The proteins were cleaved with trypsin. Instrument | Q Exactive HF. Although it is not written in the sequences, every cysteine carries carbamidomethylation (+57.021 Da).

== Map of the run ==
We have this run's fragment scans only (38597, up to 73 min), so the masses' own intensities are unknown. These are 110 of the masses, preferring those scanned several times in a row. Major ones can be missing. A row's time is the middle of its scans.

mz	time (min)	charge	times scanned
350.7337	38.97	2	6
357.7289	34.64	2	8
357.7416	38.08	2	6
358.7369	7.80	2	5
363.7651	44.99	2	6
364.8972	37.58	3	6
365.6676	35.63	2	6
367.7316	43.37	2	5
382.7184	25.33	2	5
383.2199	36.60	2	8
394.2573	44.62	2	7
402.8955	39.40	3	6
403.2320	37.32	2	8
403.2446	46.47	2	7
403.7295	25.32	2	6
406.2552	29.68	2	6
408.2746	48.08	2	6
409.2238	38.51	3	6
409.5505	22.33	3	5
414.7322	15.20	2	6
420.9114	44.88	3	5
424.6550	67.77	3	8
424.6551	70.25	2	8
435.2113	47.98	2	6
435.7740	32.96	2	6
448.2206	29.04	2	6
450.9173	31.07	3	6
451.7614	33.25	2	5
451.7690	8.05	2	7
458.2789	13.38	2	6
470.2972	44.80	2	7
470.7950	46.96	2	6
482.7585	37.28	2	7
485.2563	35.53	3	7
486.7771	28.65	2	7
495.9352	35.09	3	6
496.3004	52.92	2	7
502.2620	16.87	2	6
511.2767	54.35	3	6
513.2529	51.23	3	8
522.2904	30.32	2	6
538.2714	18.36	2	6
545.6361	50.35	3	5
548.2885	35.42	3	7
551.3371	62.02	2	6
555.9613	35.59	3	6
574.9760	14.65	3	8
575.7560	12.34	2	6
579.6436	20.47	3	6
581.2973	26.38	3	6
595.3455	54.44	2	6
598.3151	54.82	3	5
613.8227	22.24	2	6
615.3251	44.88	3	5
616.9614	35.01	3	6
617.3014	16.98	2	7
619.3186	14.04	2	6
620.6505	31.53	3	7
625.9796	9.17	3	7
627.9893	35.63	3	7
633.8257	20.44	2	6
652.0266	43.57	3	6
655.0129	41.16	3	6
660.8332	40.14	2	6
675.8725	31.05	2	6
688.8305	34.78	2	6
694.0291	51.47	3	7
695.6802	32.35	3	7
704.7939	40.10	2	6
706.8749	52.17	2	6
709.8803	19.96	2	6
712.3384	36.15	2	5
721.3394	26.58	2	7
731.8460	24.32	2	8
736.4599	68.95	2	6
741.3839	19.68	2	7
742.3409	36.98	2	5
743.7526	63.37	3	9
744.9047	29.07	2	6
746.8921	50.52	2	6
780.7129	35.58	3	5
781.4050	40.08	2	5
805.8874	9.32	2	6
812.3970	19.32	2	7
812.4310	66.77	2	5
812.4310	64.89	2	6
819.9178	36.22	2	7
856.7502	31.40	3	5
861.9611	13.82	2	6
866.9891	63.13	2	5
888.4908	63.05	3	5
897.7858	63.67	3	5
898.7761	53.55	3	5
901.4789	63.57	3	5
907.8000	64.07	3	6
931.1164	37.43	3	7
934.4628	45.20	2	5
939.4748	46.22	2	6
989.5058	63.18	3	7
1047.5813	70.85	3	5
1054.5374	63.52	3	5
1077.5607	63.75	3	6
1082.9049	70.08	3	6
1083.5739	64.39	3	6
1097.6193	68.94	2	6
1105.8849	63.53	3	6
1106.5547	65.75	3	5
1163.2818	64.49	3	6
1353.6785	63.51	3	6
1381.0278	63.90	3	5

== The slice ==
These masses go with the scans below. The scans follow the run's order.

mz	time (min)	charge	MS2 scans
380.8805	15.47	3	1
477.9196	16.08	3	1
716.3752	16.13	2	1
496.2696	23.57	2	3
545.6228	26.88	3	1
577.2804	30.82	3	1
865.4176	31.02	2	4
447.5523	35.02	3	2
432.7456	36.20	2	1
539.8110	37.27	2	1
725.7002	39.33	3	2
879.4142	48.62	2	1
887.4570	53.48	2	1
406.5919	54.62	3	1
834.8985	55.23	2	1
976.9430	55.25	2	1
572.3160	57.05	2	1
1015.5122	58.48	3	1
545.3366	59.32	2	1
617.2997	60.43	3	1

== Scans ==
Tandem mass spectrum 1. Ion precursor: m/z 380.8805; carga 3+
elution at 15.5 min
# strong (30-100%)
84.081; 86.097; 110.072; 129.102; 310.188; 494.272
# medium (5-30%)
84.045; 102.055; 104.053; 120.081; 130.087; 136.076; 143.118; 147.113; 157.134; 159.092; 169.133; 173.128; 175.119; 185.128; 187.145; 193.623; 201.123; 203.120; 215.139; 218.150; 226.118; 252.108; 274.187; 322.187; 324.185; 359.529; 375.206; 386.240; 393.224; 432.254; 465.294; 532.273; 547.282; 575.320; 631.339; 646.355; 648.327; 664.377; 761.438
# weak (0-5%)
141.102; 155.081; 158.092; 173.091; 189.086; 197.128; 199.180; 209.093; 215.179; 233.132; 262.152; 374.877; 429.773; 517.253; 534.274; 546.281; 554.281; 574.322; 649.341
Peaks accounted for: 175.12 (y1); 322.19 (y2); 393.22 (y3); 494.27 (y4); 664.38 (y6); 761.44 (y7); 252.11 (b2); 534.27 (b5); 324.19 (b6^2+); 158.09 (y1-17); 517.25 (b5-17); 374.88 (precursor-18^3+); 375.21 (precursor-17^3+); 155.08 (int(PG)); 173.09 (int(TA)); 187.15 (int(IT-28)); 197.13 (int(IT-18)); 215.14 (int(IT)); 84.08 (imm(K-17)); 86.10 (imm(L/I)); 110.07 (imm(H)); 120.08 (imm(F))
Proposed sequence: HNKPGITAFR [99%]

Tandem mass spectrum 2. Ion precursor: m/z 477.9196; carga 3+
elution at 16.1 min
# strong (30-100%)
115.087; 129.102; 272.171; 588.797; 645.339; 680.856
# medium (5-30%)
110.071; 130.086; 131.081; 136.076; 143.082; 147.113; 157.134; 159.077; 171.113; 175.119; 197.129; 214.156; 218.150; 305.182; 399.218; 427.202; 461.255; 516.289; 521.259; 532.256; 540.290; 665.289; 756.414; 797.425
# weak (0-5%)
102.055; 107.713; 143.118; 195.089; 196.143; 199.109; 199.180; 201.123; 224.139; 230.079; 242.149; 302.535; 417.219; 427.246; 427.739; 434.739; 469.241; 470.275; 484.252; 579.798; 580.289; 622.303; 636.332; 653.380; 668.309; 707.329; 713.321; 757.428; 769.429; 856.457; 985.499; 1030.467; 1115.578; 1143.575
Peaks accounted for: 147.11 (y1); 218.15 (y2); 305.18 (y3); 521.26 (y5); 532.26 (y10^2+); 588.80 (y11^2+); 645.34 (y12^2+); 680.86 (y13^2+); 143.08 (b2); 129.10 (y1-18); 130.09 (y1-17); 201.12 (y2-17); 579.80 (y11-18^2+); 580.29 (y11-17^2+); 636.33 (y12-18^2+); 115.09 (a2); 131.08 (int(SA-28)); 159.08 (int(SA)); 470.28 (int(IRAE)); 102.06 (imm(E))
Proposed sequence: AAIIRAEGESESAK [99%]

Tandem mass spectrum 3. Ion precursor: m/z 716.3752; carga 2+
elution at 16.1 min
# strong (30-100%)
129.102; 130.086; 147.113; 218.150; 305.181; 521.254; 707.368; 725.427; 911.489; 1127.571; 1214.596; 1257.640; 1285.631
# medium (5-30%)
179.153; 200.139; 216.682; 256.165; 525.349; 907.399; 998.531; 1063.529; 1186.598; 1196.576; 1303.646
The same neutral mass as scan 2, at another charge and at about the same time. Shared peaks include that scan's y1, y2, y3 and y5.
Peaks accounted for: 147.11 (y1); 218.15 (y2); 305.18 (y3); 521.25 (y5); 907.40 (y9); 256.17 (b3); 525.35 (b5); 725.43 (b7); 911.49 (b9); 998.53 (b10); 1127.57 (b11); 1214.60 (b12); 1285.63 (b13); 129.10 (y1-18); 130.09 (y1-17); 200.14 (y2-18); 1196.58 (b12-18); 1186.60 (a12); 1257.64 (a13); 707.37 (precursor-18^2+)
Proposed sequence: AAIIRAEGESESAK [99%]

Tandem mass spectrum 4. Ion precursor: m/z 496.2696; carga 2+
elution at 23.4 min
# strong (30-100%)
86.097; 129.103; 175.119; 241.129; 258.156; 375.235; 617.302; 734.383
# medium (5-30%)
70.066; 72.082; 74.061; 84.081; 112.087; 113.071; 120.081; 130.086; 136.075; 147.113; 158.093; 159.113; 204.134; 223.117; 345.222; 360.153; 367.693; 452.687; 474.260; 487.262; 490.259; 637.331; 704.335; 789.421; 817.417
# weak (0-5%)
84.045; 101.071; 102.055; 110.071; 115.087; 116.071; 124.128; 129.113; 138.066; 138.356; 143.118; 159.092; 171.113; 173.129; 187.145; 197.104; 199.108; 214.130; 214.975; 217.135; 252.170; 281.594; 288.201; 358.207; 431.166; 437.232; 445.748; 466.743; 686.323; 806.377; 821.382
Peaks accounted for: 175.12 (y1); 288.20 (y2); 375.24 (y3); 490.26 (y4); 637.33 (y5); 734.38 (y6); 367.69 (y6^2+); 445.75 (y7^2+); 258.16 (b2); 617.30 (b5); 704.34 (b6); 817.42 (b7); 158.09 (y1-17); 358.21 (y3-17); 437.23 (y7-17^2+); 241.13 (b2-17); 686.32 (b6-18); 74.06 (a1); 789.42 (a7); 487.26 (precursor-18^2+); 360.15 (int(PFD)); 70.07 (imm(P)); 86.10 (imm(L/I)); 112.09 (imm(R-17)); 120.08 (imm(F)); 129.11 (imm(R))
Proposed sequence: TRPFDSIR [99%]

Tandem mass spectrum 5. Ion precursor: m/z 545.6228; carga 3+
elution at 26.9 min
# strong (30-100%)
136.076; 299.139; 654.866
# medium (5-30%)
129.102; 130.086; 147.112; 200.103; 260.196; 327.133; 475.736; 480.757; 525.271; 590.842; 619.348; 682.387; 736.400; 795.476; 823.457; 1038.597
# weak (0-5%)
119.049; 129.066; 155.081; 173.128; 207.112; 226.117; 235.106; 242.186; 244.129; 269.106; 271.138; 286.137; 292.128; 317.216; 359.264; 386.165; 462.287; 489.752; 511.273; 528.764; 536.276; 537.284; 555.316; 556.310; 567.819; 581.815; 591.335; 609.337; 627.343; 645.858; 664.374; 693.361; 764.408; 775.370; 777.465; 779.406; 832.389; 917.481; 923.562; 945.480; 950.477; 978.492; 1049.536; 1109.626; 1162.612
Peaks accounted for: 147.11 (y1); 260.20 (y2); 359.26 (y3); 682.39 (y6); 795.48 (y7); 923.56 (y8); 462.29 (y8^2+); 1038.60 (y9); 1109.63 (y10); 555.32 (y10^2+); 590.84 (y11^2+); 619.35 (y12^2+); 654.87 (y13^2+); 736.40 (y14^2+); 327.13 (b2); 129.10 (y1-18); 130.09 (y1-17); 242.19 (y2-18); 664.37 (y6-18); 777.47 (y7-18); 645.86 (y13-18^2+); 299.14 (a2); 129.07 (int(AG)); 200.10 (int(AGA)); 207.11 (int(YA-28)); 235.11 (int(YA)); 244.13 (int(DK)); 271.14 (int(AGAA)); 286.14 (int(GEV)); 292.13 (int(YAG)); 136.08 (imm(Y))
Proposed sequence: YYAGAADKIHGEVLK [99%]

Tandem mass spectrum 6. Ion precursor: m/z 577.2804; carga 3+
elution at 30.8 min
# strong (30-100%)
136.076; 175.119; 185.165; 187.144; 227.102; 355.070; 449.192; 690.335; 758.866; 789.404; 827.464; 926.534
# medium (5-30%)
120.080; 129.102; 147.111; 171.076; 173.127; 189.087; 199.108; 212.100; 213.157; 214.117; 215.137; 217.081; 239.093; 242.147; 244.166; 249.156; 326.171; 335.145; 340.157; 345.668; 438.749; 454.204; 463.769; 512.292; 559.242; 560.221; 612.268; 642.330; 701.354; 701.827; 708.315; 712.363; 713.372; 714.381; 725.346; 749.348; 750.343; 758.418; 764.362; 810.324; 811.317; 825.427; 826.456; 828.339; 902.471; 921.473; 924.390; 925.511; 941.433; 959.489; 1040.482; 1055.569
Peaks accounted for: 175.12 (y1); 335.15 (y2); 449.19 (y3); 690.34 (y5); 345.67 (y5^2+); 789.40 (y6); 902.47 (y7); 217.08 (b2); 828.34 (b8); 941.43 (b9); 1040.48 (b10); 559.24 (y4-18); 560.22 (y4-17); 810.32 (b8-18); 811.32 (b8-17); 924.39 (b9-17); 189.09 (a2); 454.20 (int(PNQN)); 612.27 (int(PNQNTG))
Proposed sequence: TDPNQNTGIVIQNCR [99%]

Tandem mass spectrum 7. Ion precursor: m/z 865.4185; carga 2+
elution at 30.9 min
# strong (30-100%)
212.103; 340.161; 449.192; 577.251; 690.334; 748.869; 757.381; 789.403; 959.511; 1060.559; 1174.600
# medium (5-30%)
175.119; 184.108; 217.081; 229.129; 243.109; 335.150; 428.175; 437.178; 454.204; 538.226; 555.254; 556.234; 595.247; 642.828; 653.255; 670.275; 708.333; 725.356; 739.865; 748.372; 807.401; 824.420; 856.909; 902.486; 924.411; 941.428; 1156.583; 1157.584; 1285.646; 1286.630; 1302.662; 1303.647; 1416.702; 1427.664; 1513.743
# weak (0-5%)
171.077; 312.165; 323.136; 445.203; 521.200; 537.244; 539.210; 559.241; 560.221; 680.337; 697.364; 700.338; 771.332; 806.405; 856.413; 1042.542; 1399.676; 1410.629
Same neutral mass as scan 6, in a different charge state and at about the same time. The peaks in common include that scan's b2, b9, y1, y2, y3, y5, y6 and y7.
Peaks accounted for: 175.12 (y1); 335.15 (y2); 449.19 (y3); 577.25 (y4); 690.33 (y5); 789.40 (y6); 902.49 (y7); 959.51 (y8); 1060.56 (y9); 1174.60 (y10); 1302.66 (y11); 1416.70 (y12); 1513.74 (y13); 757.38 (y13^2+); 217.08 (b2); 428.18 (b4); 556.23 (b5); 670.28 (b6); 771.33 (b7); 941.43 (b9); 559.24 (y4-18); 560.22 (y4-17); 1042.54 (y9-18); 1156.58 (y10-18); 1157.58 (y10-17); 1285.65 (y11-17); 642.83 (y11-18^2+); 1399.68 (y12-17); 700.34 (y12-17^2+); 748.37 (y13-18^2+); 748.87 (y13-17^2+); 538.23 (b5-18); 539.21 (b5-17); 653.26 (b6-17); 924.41 (b9-17); 856.41 (precursor-18^2+); 856.91 (precursor-17^2+); 184.11 (int(PN-28)); 212.10 (int(PN)); 243.11 (int(NQ)); 340.16 (int(PNQ)); 454.20 (int(PNQN)); 555.25 (int(PNQNT))
Proposed sequence: TDPNQNTGIVIQNCR [99%]

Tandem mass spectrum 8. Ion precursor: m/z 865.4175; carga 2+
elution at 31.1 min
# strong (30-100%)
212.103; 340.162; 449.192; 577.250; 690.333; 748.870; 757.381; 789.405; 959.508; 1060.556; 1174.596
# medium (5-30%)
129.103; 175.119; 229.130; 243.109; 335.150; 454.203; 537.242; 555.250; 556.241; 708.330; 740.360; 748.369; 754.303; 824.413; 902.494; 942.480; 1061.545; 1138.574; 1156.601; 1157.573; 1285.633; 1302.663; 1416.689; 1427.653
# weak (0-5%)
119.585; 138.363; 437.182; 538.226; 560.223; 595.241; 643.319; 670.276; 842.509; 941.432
Same neutral mass as scan 6, in a different charge state and at about the same time. Recurring here: that scan's b9, y1, y2, y3, y5 and y6.
Peaks accounted for: 175.12 (y1); 335.15 (y2); 449.19 (y3); 577.25 (y4); 690.33 (y5); 789.41 (y6); 902.49 (y7); 959.51 (y8); 1060.56 (y9); 1174.60 (y10); 1302.66 (y11); 1416.69 (y12); 757.38 (y13^2+); 556.24 (b5); 670.28 (b6); 941.43 (b9); 560.22 (y4-17); 942.48 (y8-17); 1156.60 (y10-18); 1157.57 (y10-17); 1285.63 (y11-17); 643.32 (y11-17^2+); 748.37 (y13-18^2+); 748.87 (y13-17^2+); 538.23 (b5-18); 754.30 (b7-17); 212.10 (int(PN)); 243.11 (int(NQ)); 340.16 (int(PNQ)); 454.20 (int(PNQN)); 555.25 (int(PNQNT))
Proposed sequence: TDPNQNTGIVIQNCR [99%]

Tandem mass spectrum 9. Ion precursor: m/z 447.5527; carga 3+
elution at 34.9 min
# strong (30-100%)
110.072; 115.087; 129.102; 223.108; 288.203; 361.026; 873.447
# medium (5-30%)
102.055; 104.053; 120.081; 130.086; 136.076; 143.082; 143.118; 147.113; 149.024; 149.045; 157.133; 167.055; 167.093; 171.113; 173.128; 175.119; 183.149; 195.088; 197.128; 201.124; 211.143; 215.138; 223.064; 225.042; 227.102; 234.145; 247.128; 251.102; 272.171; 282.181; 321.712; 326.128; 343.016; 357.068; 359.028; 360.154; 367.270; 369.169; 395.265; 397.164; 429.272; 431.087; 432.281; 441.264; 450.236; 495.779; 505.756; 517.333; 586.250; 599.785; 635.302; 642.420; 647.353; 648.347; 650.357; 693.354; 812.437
Peaks accounted for: 175.12 (y1); 288.20 (y2); 647.35 (y5); 873.45 (y7); 505.76 (y8^2+); 599.79 (y10^2+); 635.30 (y11^2+); 143.08 (b2); 115.09 (a2); 326.13 (int(MGH)); 360.15 (int(PFD)); 397.16 (int(AMGH)); 586.25 (int(PEPFD)); 102.06 (imm(E)); 104.05 (imm(M)); 110.07 (imm(H)); 120.08 (imm(F))
Proposed sequence: AAMGHPEPFDLR [99%]

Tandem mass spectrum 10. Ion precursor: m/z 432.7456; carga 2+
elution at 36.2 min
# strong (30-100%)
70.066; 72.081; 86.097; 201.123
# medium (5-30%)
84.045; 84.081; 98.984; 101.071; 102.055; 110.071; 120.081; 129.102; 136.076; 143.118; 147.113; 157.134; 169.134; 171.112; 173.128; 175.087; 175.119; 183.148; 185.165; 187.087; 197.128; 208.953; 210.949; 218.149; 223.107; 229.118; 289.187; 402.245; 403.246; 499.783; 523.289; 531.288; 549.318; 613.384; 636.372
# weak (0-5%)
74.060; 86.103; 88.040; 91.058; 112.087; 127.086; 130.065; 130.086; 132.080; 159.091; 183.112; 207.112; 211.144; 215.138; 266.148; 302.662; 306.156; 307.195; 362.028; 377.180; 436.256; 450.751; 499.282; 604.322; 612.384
Peaks accounted for: 147.11 (y1); 218.15 (y2); 289.19 (y3); 436.26 (y4); 523.29 (y5); 636.37 (y6); 229.12 (b2); 129.10 (y1-18); 130.09 (y1-17); 201.12 (a2); 377.18 (int(SFAA)); 72.08 (imm(V)); 84.05 (imm(E-18)); 84.08 (imm(K-17)); 86.10 (imm(L/I)); 102.06 (imm(E)); 120.08 (imm(F))
Proposed sequence: VEISFAAK [99%]

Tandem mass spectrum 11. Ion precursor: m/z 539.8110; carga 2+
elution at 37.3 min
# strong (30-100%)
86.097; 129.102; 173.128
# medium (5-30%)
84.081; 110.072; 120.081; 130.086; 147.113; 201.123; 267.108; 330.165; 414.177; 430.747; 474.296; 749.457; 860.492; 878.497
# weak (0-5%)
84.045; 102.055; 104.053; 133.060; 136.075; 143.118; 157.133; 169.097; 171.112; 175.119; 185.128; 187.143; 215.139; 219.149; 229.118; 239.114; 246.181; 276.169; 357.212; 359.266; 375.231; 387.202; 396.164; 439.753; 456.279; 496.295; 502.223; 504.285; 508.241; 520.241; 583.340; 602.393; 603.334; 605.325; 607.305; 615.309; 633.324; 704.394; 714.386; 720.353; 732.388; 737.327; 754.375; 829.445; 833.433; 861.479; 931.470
Peaks accounted for: 147.11 (y1); 246.18 (y2); 359.27 (y3); 474.30 (y4); 602.39 (y5); 749.46 (y6); 375.23 (y6^2+); 878.50 (y7); 439.75 (y7^2+); 496.30 (y8^2+); 201.12 (b2); 330.17 (b3); 605.33 (b5); 720.35 (b6); 833.43 (b7); 129.10 (y1-18); 130.09 (y1-17); 456.28 (y4-18); 860.49 (y7-18); 861.48 (y7-17); 430.75 (y7-18^2+); 173.13 (a2); 229.12 (int(DI)); 276.17 (int(FK)); 357.21 (int(KDI)); 504.29 (int(FKDI)); 520.24 (int(EFKD)); 84.05 (imm(E-18)); 84.08 (imm(K-17)); 86.10 (imm(L/I)); 102.06 (imm(E)); 120.08 (imm(F))
Proposed sequence: SIEFKDIVK [99%]
Probable second peptide in the scan: HEFPPEKFVETMK/3 at m/z 540.27, with 267.11 (b2); 414.18 (b3); 508.24 (y4); 737.33 (b6); 754.38 (y6)

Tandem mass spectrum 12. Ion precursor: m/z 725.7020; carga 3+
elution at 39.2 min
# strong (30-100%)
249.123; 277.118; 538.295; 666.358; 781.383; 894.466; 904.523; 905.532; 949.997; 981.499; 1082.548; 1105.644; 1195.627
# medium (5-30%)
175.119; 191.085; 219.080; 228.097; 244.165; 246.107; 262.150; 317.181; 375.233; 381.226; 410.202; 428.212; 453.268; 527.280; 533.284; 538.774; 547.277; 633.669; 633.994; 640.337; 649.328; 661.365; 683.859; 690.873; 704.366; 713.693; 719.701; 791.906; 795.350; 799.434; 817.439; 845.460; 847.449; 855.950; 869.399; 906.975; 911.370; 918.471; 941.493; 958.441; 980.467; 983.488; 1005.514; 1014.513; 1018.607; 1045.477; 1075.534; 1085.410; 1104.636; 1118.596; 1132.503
Peaks accounted for: 175.12 (y1); 262.15 (y2); 375.23 (y3); 538.30 (y4); 666.36 (y5); 781.38 (y6); 894.47 (y7); 981.50 (y8); 1082.55 (y9); 1195.63 (y10); 690.87 (y12^2+); 791.91 (y14^2+); 855.95 (y15^2+); 950.00 (y17^2+); 633.67 (y17^3+); 1014.51 (y18^2+); 277.12 (b2); 795.35 (b7); 980.47 (b9); 547.28 (b10^2+); 649.33 (y5-17); 847.45 (y15-17^2+); 1005.51 (y18-18^2+); 1075.53 (b10-18); 249.12 (a2); 719.70 (precursor-18^3+); 317.18 (int(TSK))
Proposed sequence: FETSKSDGKLTSLDQYISR [99%]

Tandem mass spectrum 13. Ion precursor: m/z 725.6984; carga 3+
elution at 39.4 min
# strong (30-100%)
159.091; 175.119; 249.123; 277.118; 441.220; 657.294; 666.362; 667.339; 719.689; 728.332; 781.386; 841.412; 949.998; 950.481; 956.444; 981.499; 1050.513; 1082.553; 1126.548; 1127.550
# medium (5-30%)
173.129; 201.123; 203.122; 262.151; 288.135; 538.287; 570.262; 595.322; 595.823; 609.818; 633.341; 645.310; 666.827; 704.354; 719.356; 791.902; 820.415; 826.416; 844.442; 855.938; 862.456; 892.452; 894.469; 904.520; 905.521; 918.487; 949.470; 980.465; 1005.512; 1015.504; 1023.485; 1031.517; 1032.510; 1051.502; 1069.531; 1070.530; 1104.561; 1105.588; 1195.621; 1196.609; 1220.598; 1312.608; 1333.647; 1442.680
The same precursor as scan 12 and at about the same time. The peaks in common include that scan's y6, y7, y8, y9, y10, y14^2+, y15^2+ and y17^2+.
Peaks accounted for: 175.12 (y1); 262.15 (y2); 666.36 (y5); 781.39 (y6); 894.47 (y7); 981.50 (y8); 1082.55 (y9); 1195.62 (y10); 791.90 (y14^2+); 855.94 (y15^2+); 950.00 (y17^2+); 277.12 (b2); 980.47 (b9); 1005.51 (y18-18^2+); 249.12 (a2); 719.69 (precursor-18^3+)
Proposed sequence: FETSKSDGKLTSLDQYISR [90%]

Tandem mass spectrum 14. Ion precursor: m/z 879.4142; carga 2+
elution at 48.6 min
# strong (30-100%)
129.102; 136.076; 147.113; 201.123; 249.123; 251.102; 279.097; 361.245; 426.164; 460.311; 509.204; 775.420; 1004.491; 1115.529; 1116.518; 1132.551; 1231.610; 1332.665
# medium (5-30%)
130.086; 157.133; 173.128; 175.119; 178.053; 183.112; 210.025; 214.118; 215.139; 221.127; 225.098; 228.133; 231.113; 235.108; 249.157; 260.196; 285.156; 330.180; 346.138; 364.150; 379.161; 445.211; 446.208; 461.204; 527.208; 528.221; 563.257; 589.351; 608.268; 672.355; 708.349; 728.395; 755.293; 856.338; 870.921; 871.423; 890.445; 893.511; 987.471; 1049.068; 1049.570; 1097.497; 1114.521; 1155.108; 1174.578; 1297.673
Peaks accounted for: none made
Proposed sequence: unidentified

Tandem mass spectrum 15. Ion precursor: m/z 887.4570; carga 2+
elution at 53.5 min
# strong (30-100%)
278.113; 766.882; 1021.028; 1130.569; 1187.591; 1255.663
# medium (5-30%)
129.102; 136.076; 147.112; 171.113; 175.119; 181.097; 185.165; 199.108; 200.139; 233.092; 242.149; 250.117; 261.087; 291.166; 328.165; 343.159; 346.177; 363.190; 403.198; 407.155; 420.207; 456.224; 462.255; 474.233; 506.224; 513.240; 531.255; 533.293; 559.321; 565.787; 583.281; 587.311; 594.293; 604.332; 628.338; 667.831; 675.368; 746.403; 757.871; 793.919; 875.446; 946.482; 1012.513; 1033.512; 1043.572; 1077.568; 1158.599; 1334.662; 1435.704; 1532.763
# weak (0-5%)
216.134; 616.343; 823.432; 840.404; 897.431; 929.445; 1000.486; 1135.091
Peaks accounted for: 147.11 (y1); 291.17 (y3); 420.21 (y4); 533.29 (y5); 604.33 (y6); 675.37 (y7); 746.40 (y8); 875.45 (y9); 946.48 (y10); 1033.51 (y11); 1130.57 (y12); 565.79 (y12^2+); 1187.59 (y13); 594.29 (y13^2+); 1334.66 (y14); 667.83 (y14^2+); 1435.70 (y15); 1532.76 (y16); 766.88 (y16^2+); 823.43 (y17^2+); 242.15 (b3); 587.31 (b6); 129.10 (y1-18); 216.13 (y2-18); 929.45 (y10-17); 757.87 (y16-18^2+); 559.32 (a6); 171.11 (int(GI)); 181.10 (int(PT-18)); 199.11 (int(PT)); 328.17 (int(PTF-18)); 343.16 (int(AEAA)); 346.18 (int(PTF)); 403.20 (int(PTFG))
Proposed sequence: AGIPTFGPSAEAAALEGSK [99%]

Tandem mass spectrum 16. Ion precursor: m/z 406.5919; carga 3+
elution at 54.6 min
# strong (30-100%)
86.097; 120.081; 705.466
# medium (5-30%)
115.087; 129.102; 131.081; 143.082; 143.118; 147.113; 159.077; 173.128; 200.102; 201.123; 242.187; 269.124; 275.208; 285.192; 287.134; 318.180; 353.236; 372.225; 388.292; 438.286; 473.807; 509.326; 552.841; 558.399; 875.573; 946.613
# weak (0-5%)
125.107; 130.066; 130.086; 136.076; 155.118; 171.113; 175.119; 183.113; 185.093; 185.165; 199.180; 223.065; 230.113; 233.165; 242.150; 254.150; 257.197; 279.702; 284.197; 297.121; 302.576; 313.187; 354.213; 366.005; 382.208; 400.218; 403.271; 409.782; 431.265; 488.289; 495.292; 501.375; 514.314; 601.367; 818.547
Peaks accounted for: 147.11 (y1); 275.21 (y2); 388.29 (y3); 501.38 (y4); 558.40 (y5); 279.70 (y5^2+); 705.47 (y6); 353.24 (y6^2+); 818.55 (y7); 409.78 (y7^2+); 875.57 (y8); 438.29 (y8^2+); 946.61 (y9); 473.81 (y9^2+); 509.33 (y10^2+); 552.84 (y11^2+); 201.12 (b2); 400.22 (b5); 129.10 (y1-18); 130.09 (y1-17); 257.20 (y2-18); 183.11 (b2-18); 254.15 (b3-18); 382.21 (b5-18); 495.29 (b6-18); 173.13 (a2); 372.23 (a5); 115.09 (int(AA-28)); 131.08 (int(SA-28)); 143.08 (int(AA)); 143.12 (int(GI-28)); 159.08 (int(SA)); 171.11 (int(GI)); 200.10 (int(AAG)); 230.11 (int(SAA)); 242.15 (int(AGI)); 242.19 (int(LK)); 284.20 (int(GIL)); 287.13 (int(SAAG)); 313.19 (int(AAGI)); 318.18 (int(GIF)); 431.27 (int(IFGI)); 86.10 (imm(L/I)); 120.08 (imm(F))
Proposed sequence: LSAAGIFGILKK [99%]

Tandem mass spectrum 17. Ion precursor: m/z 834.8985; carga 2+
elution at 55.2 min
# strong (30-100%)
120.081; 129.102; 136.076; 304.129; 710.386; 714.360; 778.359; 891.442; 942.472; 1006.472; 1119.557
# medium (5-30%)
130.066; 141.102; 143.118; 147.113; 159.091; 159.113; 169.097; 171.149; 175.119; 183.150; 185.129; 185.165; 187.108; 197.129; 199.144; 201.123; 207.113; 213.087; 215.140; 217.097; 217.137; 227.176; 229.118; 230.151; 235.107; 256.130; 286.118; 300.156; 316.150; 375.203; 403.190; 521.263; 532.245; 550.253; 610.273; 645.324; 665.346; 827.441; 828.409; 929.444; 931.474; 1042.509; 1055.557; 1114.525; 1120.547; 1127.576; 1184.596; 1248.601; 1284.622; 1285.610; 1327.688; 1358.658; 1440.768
Peaks accounted for: none made
Proposed sequence: unidentified

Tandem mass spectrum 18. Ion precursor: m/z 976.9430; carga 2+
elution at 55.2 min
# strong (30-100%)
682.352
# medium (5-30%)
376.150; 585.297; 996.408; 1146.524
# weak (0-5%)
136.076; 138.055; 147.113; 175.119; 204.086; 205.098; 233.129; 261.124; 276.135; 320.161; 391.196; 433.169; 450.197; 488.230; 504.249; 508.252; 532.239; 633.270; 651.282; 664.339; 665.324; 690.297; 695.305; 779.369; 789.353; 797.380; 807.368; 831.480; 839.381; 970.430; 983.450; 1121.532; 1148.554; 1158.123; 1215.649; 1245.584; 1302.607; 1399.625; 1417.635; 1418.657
Peaks accounted for: 147.11 (y1); 1121.53 (y11); 1399.63 (y13); 320.16 (b3); 391.20 (b4); 261.12 (y2-17); 651.28 (b6-18); 136.08 (imm(Y))
Proposed sequence: GVYAYDYGDTAGMTPLMK [90%]

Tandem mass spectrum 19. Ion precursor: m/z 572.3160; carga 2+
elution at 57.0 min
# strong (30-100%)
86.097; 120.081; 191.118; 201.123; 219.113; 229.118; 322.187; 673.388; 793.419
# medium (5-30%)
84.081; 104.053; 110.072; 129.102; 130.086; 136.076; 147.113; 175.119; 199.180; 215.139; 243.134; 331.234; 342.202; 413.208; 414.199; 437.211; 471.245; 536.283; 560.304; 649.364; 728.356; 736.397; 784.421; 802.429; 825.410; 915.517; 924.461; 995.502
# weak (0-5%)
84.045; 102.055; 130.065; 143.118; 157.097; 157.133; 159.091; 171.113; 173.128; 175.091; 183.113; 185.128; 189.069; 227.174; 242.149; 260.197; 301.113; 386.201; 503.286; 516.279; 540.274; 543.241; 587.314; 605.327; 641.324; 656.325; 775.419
Peaks accounted for: 147.11 (y1); 260.20 (y2); 331.23 (y3); 503.29 (y5); 560.30 (y6); 673.39 (y7); 802.43 (y8); 915.52 (y9); 229.12 (b2); 342.20 (b3); 471.25 (b4); 129.10 (y1-18); 130.09 (y1-17); 784.42 (y8-18); 201.12 (a2); 143.12 (int(IG-28)); 157.13 (int(AL-28)); 171.11 (int(IG)); 185.13 (int(AL)); 199.18 (int(LI-28)); 215.14 (int(IE-28)); 227.17 (int(LI)); 243.13 (int(IE)); 301.11 (int(GGDA)); 84.05 (imm(E-18)); 84.08 (imm(K-17)); 86.10 (imm(L/I)); 102.06 (imm(E))
Proposed sequence: DLIEIGGDALK [99%]

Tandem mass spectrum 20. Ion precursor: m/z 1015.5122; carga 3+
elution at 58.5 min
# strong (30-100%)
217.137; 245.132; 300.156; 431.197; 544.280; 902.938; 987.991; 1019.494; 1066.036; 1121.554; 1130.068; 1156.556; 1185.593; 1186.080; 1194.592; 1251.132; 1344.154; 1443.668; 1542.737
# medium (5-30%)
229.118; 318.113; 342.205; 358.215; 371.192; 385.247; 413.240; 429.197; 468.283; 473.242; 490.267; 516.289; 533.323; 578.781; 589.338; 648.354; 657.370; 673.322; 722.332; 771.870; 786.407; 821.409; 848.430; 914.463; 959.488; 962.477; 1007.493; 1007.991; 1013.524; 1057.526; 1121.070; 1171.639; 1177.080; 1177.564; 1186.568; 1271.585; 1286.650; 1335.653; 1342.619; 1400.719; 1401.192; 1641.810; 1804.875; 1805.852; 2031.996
Peaks accounted for: 533.32 (y4); 648.35 (y5); 848.43 (y7); 962.48 (y8); 1019.49 (y9); 1156.56 (y10); 578.78 (y10^2+); 1271.59 (y11); 1342.62 (y12); 1443.67 (y13); 722.33 (y13^2+); 1542.74 (y14); 771.87 (y14^2+); 1641.81 (y15); 821.41 (y15^2+); 1804.88 (y16); 902.94 (y16^2+); 959.49 (y17^2+); 987.99 (y18^2+); 2032.00 (y19); 1066.04 (y20^2+); 1130.07 (y21^2+); 1194.59 (y22^2+); 1251.13 (y23^2+); 1286.65 (y24^2+); 1344.15 (y25^2+); 1400.72 (y26^2+); 245.13 (b2); 358.22 (b3); 473.24 (b4); 544.28 (b5); 657.37 (b6); 786.41 (b7); 914.46 (b8); 1013.52 (b9); 1007.49 (y19-18^2+); 1007.99 (y19-17^2+); 1057.53 (y20-17^2+); 1121.07 (y21-18^2+); 1121.55 (y21-17^2+); 1185.59 (y22-18^2+); 1186.08 (y22-17^2+); 1335.65 (y25-17^2+); 217.14 (a2); 516.29 (a5); 229.12 (int(LD)); 300.16 (int(LDA)); 342.21 (int(ILD)); 371.19 (int(IEQ)); 413.24 (int(ILDA)); 429.20 (int(DAIE))
Proposed sequence: MILDAIEQVGGIYVVTADHGNAEDMVKR [99%]

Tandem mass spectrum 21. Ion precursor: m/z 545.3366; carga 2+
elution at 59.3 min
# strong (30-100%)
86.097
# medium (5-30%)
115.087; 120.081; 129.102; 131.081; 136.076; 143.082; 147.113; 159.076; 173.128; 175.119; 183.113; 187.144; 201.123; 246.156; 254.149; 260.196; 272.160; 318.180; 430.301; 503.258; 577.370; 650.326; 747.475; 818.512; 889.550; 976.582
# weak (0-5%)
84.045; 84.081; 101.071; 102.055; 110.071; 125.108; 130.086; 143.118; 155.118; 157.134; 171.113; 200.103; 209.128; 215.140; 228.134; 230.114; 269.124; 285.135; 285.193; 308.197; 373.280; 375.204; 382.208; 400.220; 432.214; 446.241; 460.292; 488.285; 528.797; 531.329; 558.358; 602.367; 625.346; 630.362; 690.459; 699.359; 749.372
Relative to scan 16, this peptide measures about 128.10 Da lighter. The peaks in common include that scan's b2, b5 and y1. Moved by the same mass: scan 16's y3 to 260.20 (y2 here), y4 to 373.28 (y3 here), y5 to 430.30 (y4 here), y6 to 577.37 (y5 here), y7 to 690.46 (y6 here).
Peaks accounted for: 147.11 (y1); 260.20 (y2); 373.28 (y3); 430.30 (y4); 577.37 (y5); 690.46 (y6); 747.48 (y7); 818.51 (y8); 889.55 (y9); 976.58 (y10); 201.12 (b2); 272.16 (b3); 400.22 (b5); 129.10 (y1-18); 130.09 (y1-17); 183.11 (b2-18); 254.15 (b3-18); 382.21 (b5-18); 173.13 (a2); 115.09 (int(AA-28)); 131.08 (int(SA-28)); 143.08 (int(AA)); 143.12 (int(GI-28)); 159.08 (int(SA)); 171.11 (int(GI)); 200.10 (int(AAG)); 230.11 (int(SAA)); 318.18 (int(GIF)); 375.20 (int(GIFG)); 84.08 (imm(K-17)); 86.10 (imm(L/I)); 120.08 (imm(F))
Proposed sequence: LSAAGIFGILK [99%]

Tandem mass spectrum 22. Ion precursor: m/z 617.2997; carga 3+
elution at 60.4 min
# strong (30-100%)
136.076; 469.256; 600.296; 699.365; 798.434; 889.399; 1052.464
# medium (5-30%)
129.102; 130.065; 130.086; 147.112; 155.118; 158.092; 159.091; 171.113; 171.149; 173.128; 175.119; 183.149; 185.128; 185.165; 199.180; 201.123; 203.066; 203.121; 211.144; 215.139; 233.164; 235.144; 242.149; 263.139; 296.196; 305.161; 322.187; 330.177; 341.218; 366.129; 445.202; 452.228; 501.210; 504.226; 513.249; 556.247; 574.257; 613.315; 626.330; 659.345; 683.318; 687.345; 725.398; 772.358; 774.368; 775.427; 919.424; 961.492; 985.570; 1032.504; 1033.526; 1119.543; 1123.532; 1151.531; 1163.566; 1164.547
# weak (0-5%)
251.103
Peaks accounted for: 175.12 (y1); 322.19 (y2); 469.26 (y3); 600.30 (y4); 699.37 (y5); 798.43 (y6); 961.49 (y7); 1163.57 (y9); 574.26 (b5); 687.35 (b6); 774.37 (b7); 889.40 (b8); 445.20 (b8^2+); 1052.46 (b9); 1151.53 (b10); 158.09 (y1-17); 305.16 (y2-17); 452.23 (y3-17); 556.25 (b5-18); 659.35 (a6); 1123.53 (a10); 173.13 (int(SI-28)); 201.12 (int(SI)); 203.07 (int(SD)); 235.14 (int(YV-28)); 263.14 (int(YV)); 366.13 (int(SDY)); 136.08 (imm(Y))
Proposed sequence: SRDQSISDYVVMFFR [99%]

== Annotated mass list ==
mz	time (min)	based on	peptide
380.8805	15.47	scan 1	HNKPGITAFR
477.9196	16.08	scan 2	AAIIRAEGESESAK
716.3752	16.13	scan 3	AAIIRAEGESESAK
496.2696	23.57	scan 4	TRPFDSIR
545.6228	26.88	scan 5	YYAGAADKIHGEVLK
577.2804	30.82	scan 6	TDPNQNTGIVIQNCR
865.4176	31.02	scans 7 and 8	TDPNQNTGIVIQNCR
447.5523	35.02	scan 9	AAMGHPEPFDLR
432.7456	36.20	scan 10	VEISFAAK
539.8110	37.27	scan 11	SIEFKDIVK
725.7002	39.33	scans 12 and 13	FETSKSDGKLTSLDQYISR
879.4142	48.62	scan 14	not assigned
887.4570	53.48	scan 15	AGIPTFGPSAEAAALEGSK
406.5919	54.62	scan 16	LSAAGIFGILKK
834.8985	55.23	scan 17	not assigned
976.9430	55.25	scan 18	GVYAYDYGDTAGMTPLMK
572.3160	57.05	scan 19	DLIEIGGDALK
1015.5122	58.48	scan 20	MILDAIEQVGGIYVVTADHGNAEDMVKR
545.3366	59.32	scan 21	LSAAGIFGILK
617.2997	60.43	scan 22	SRDQSISDYVVMFFR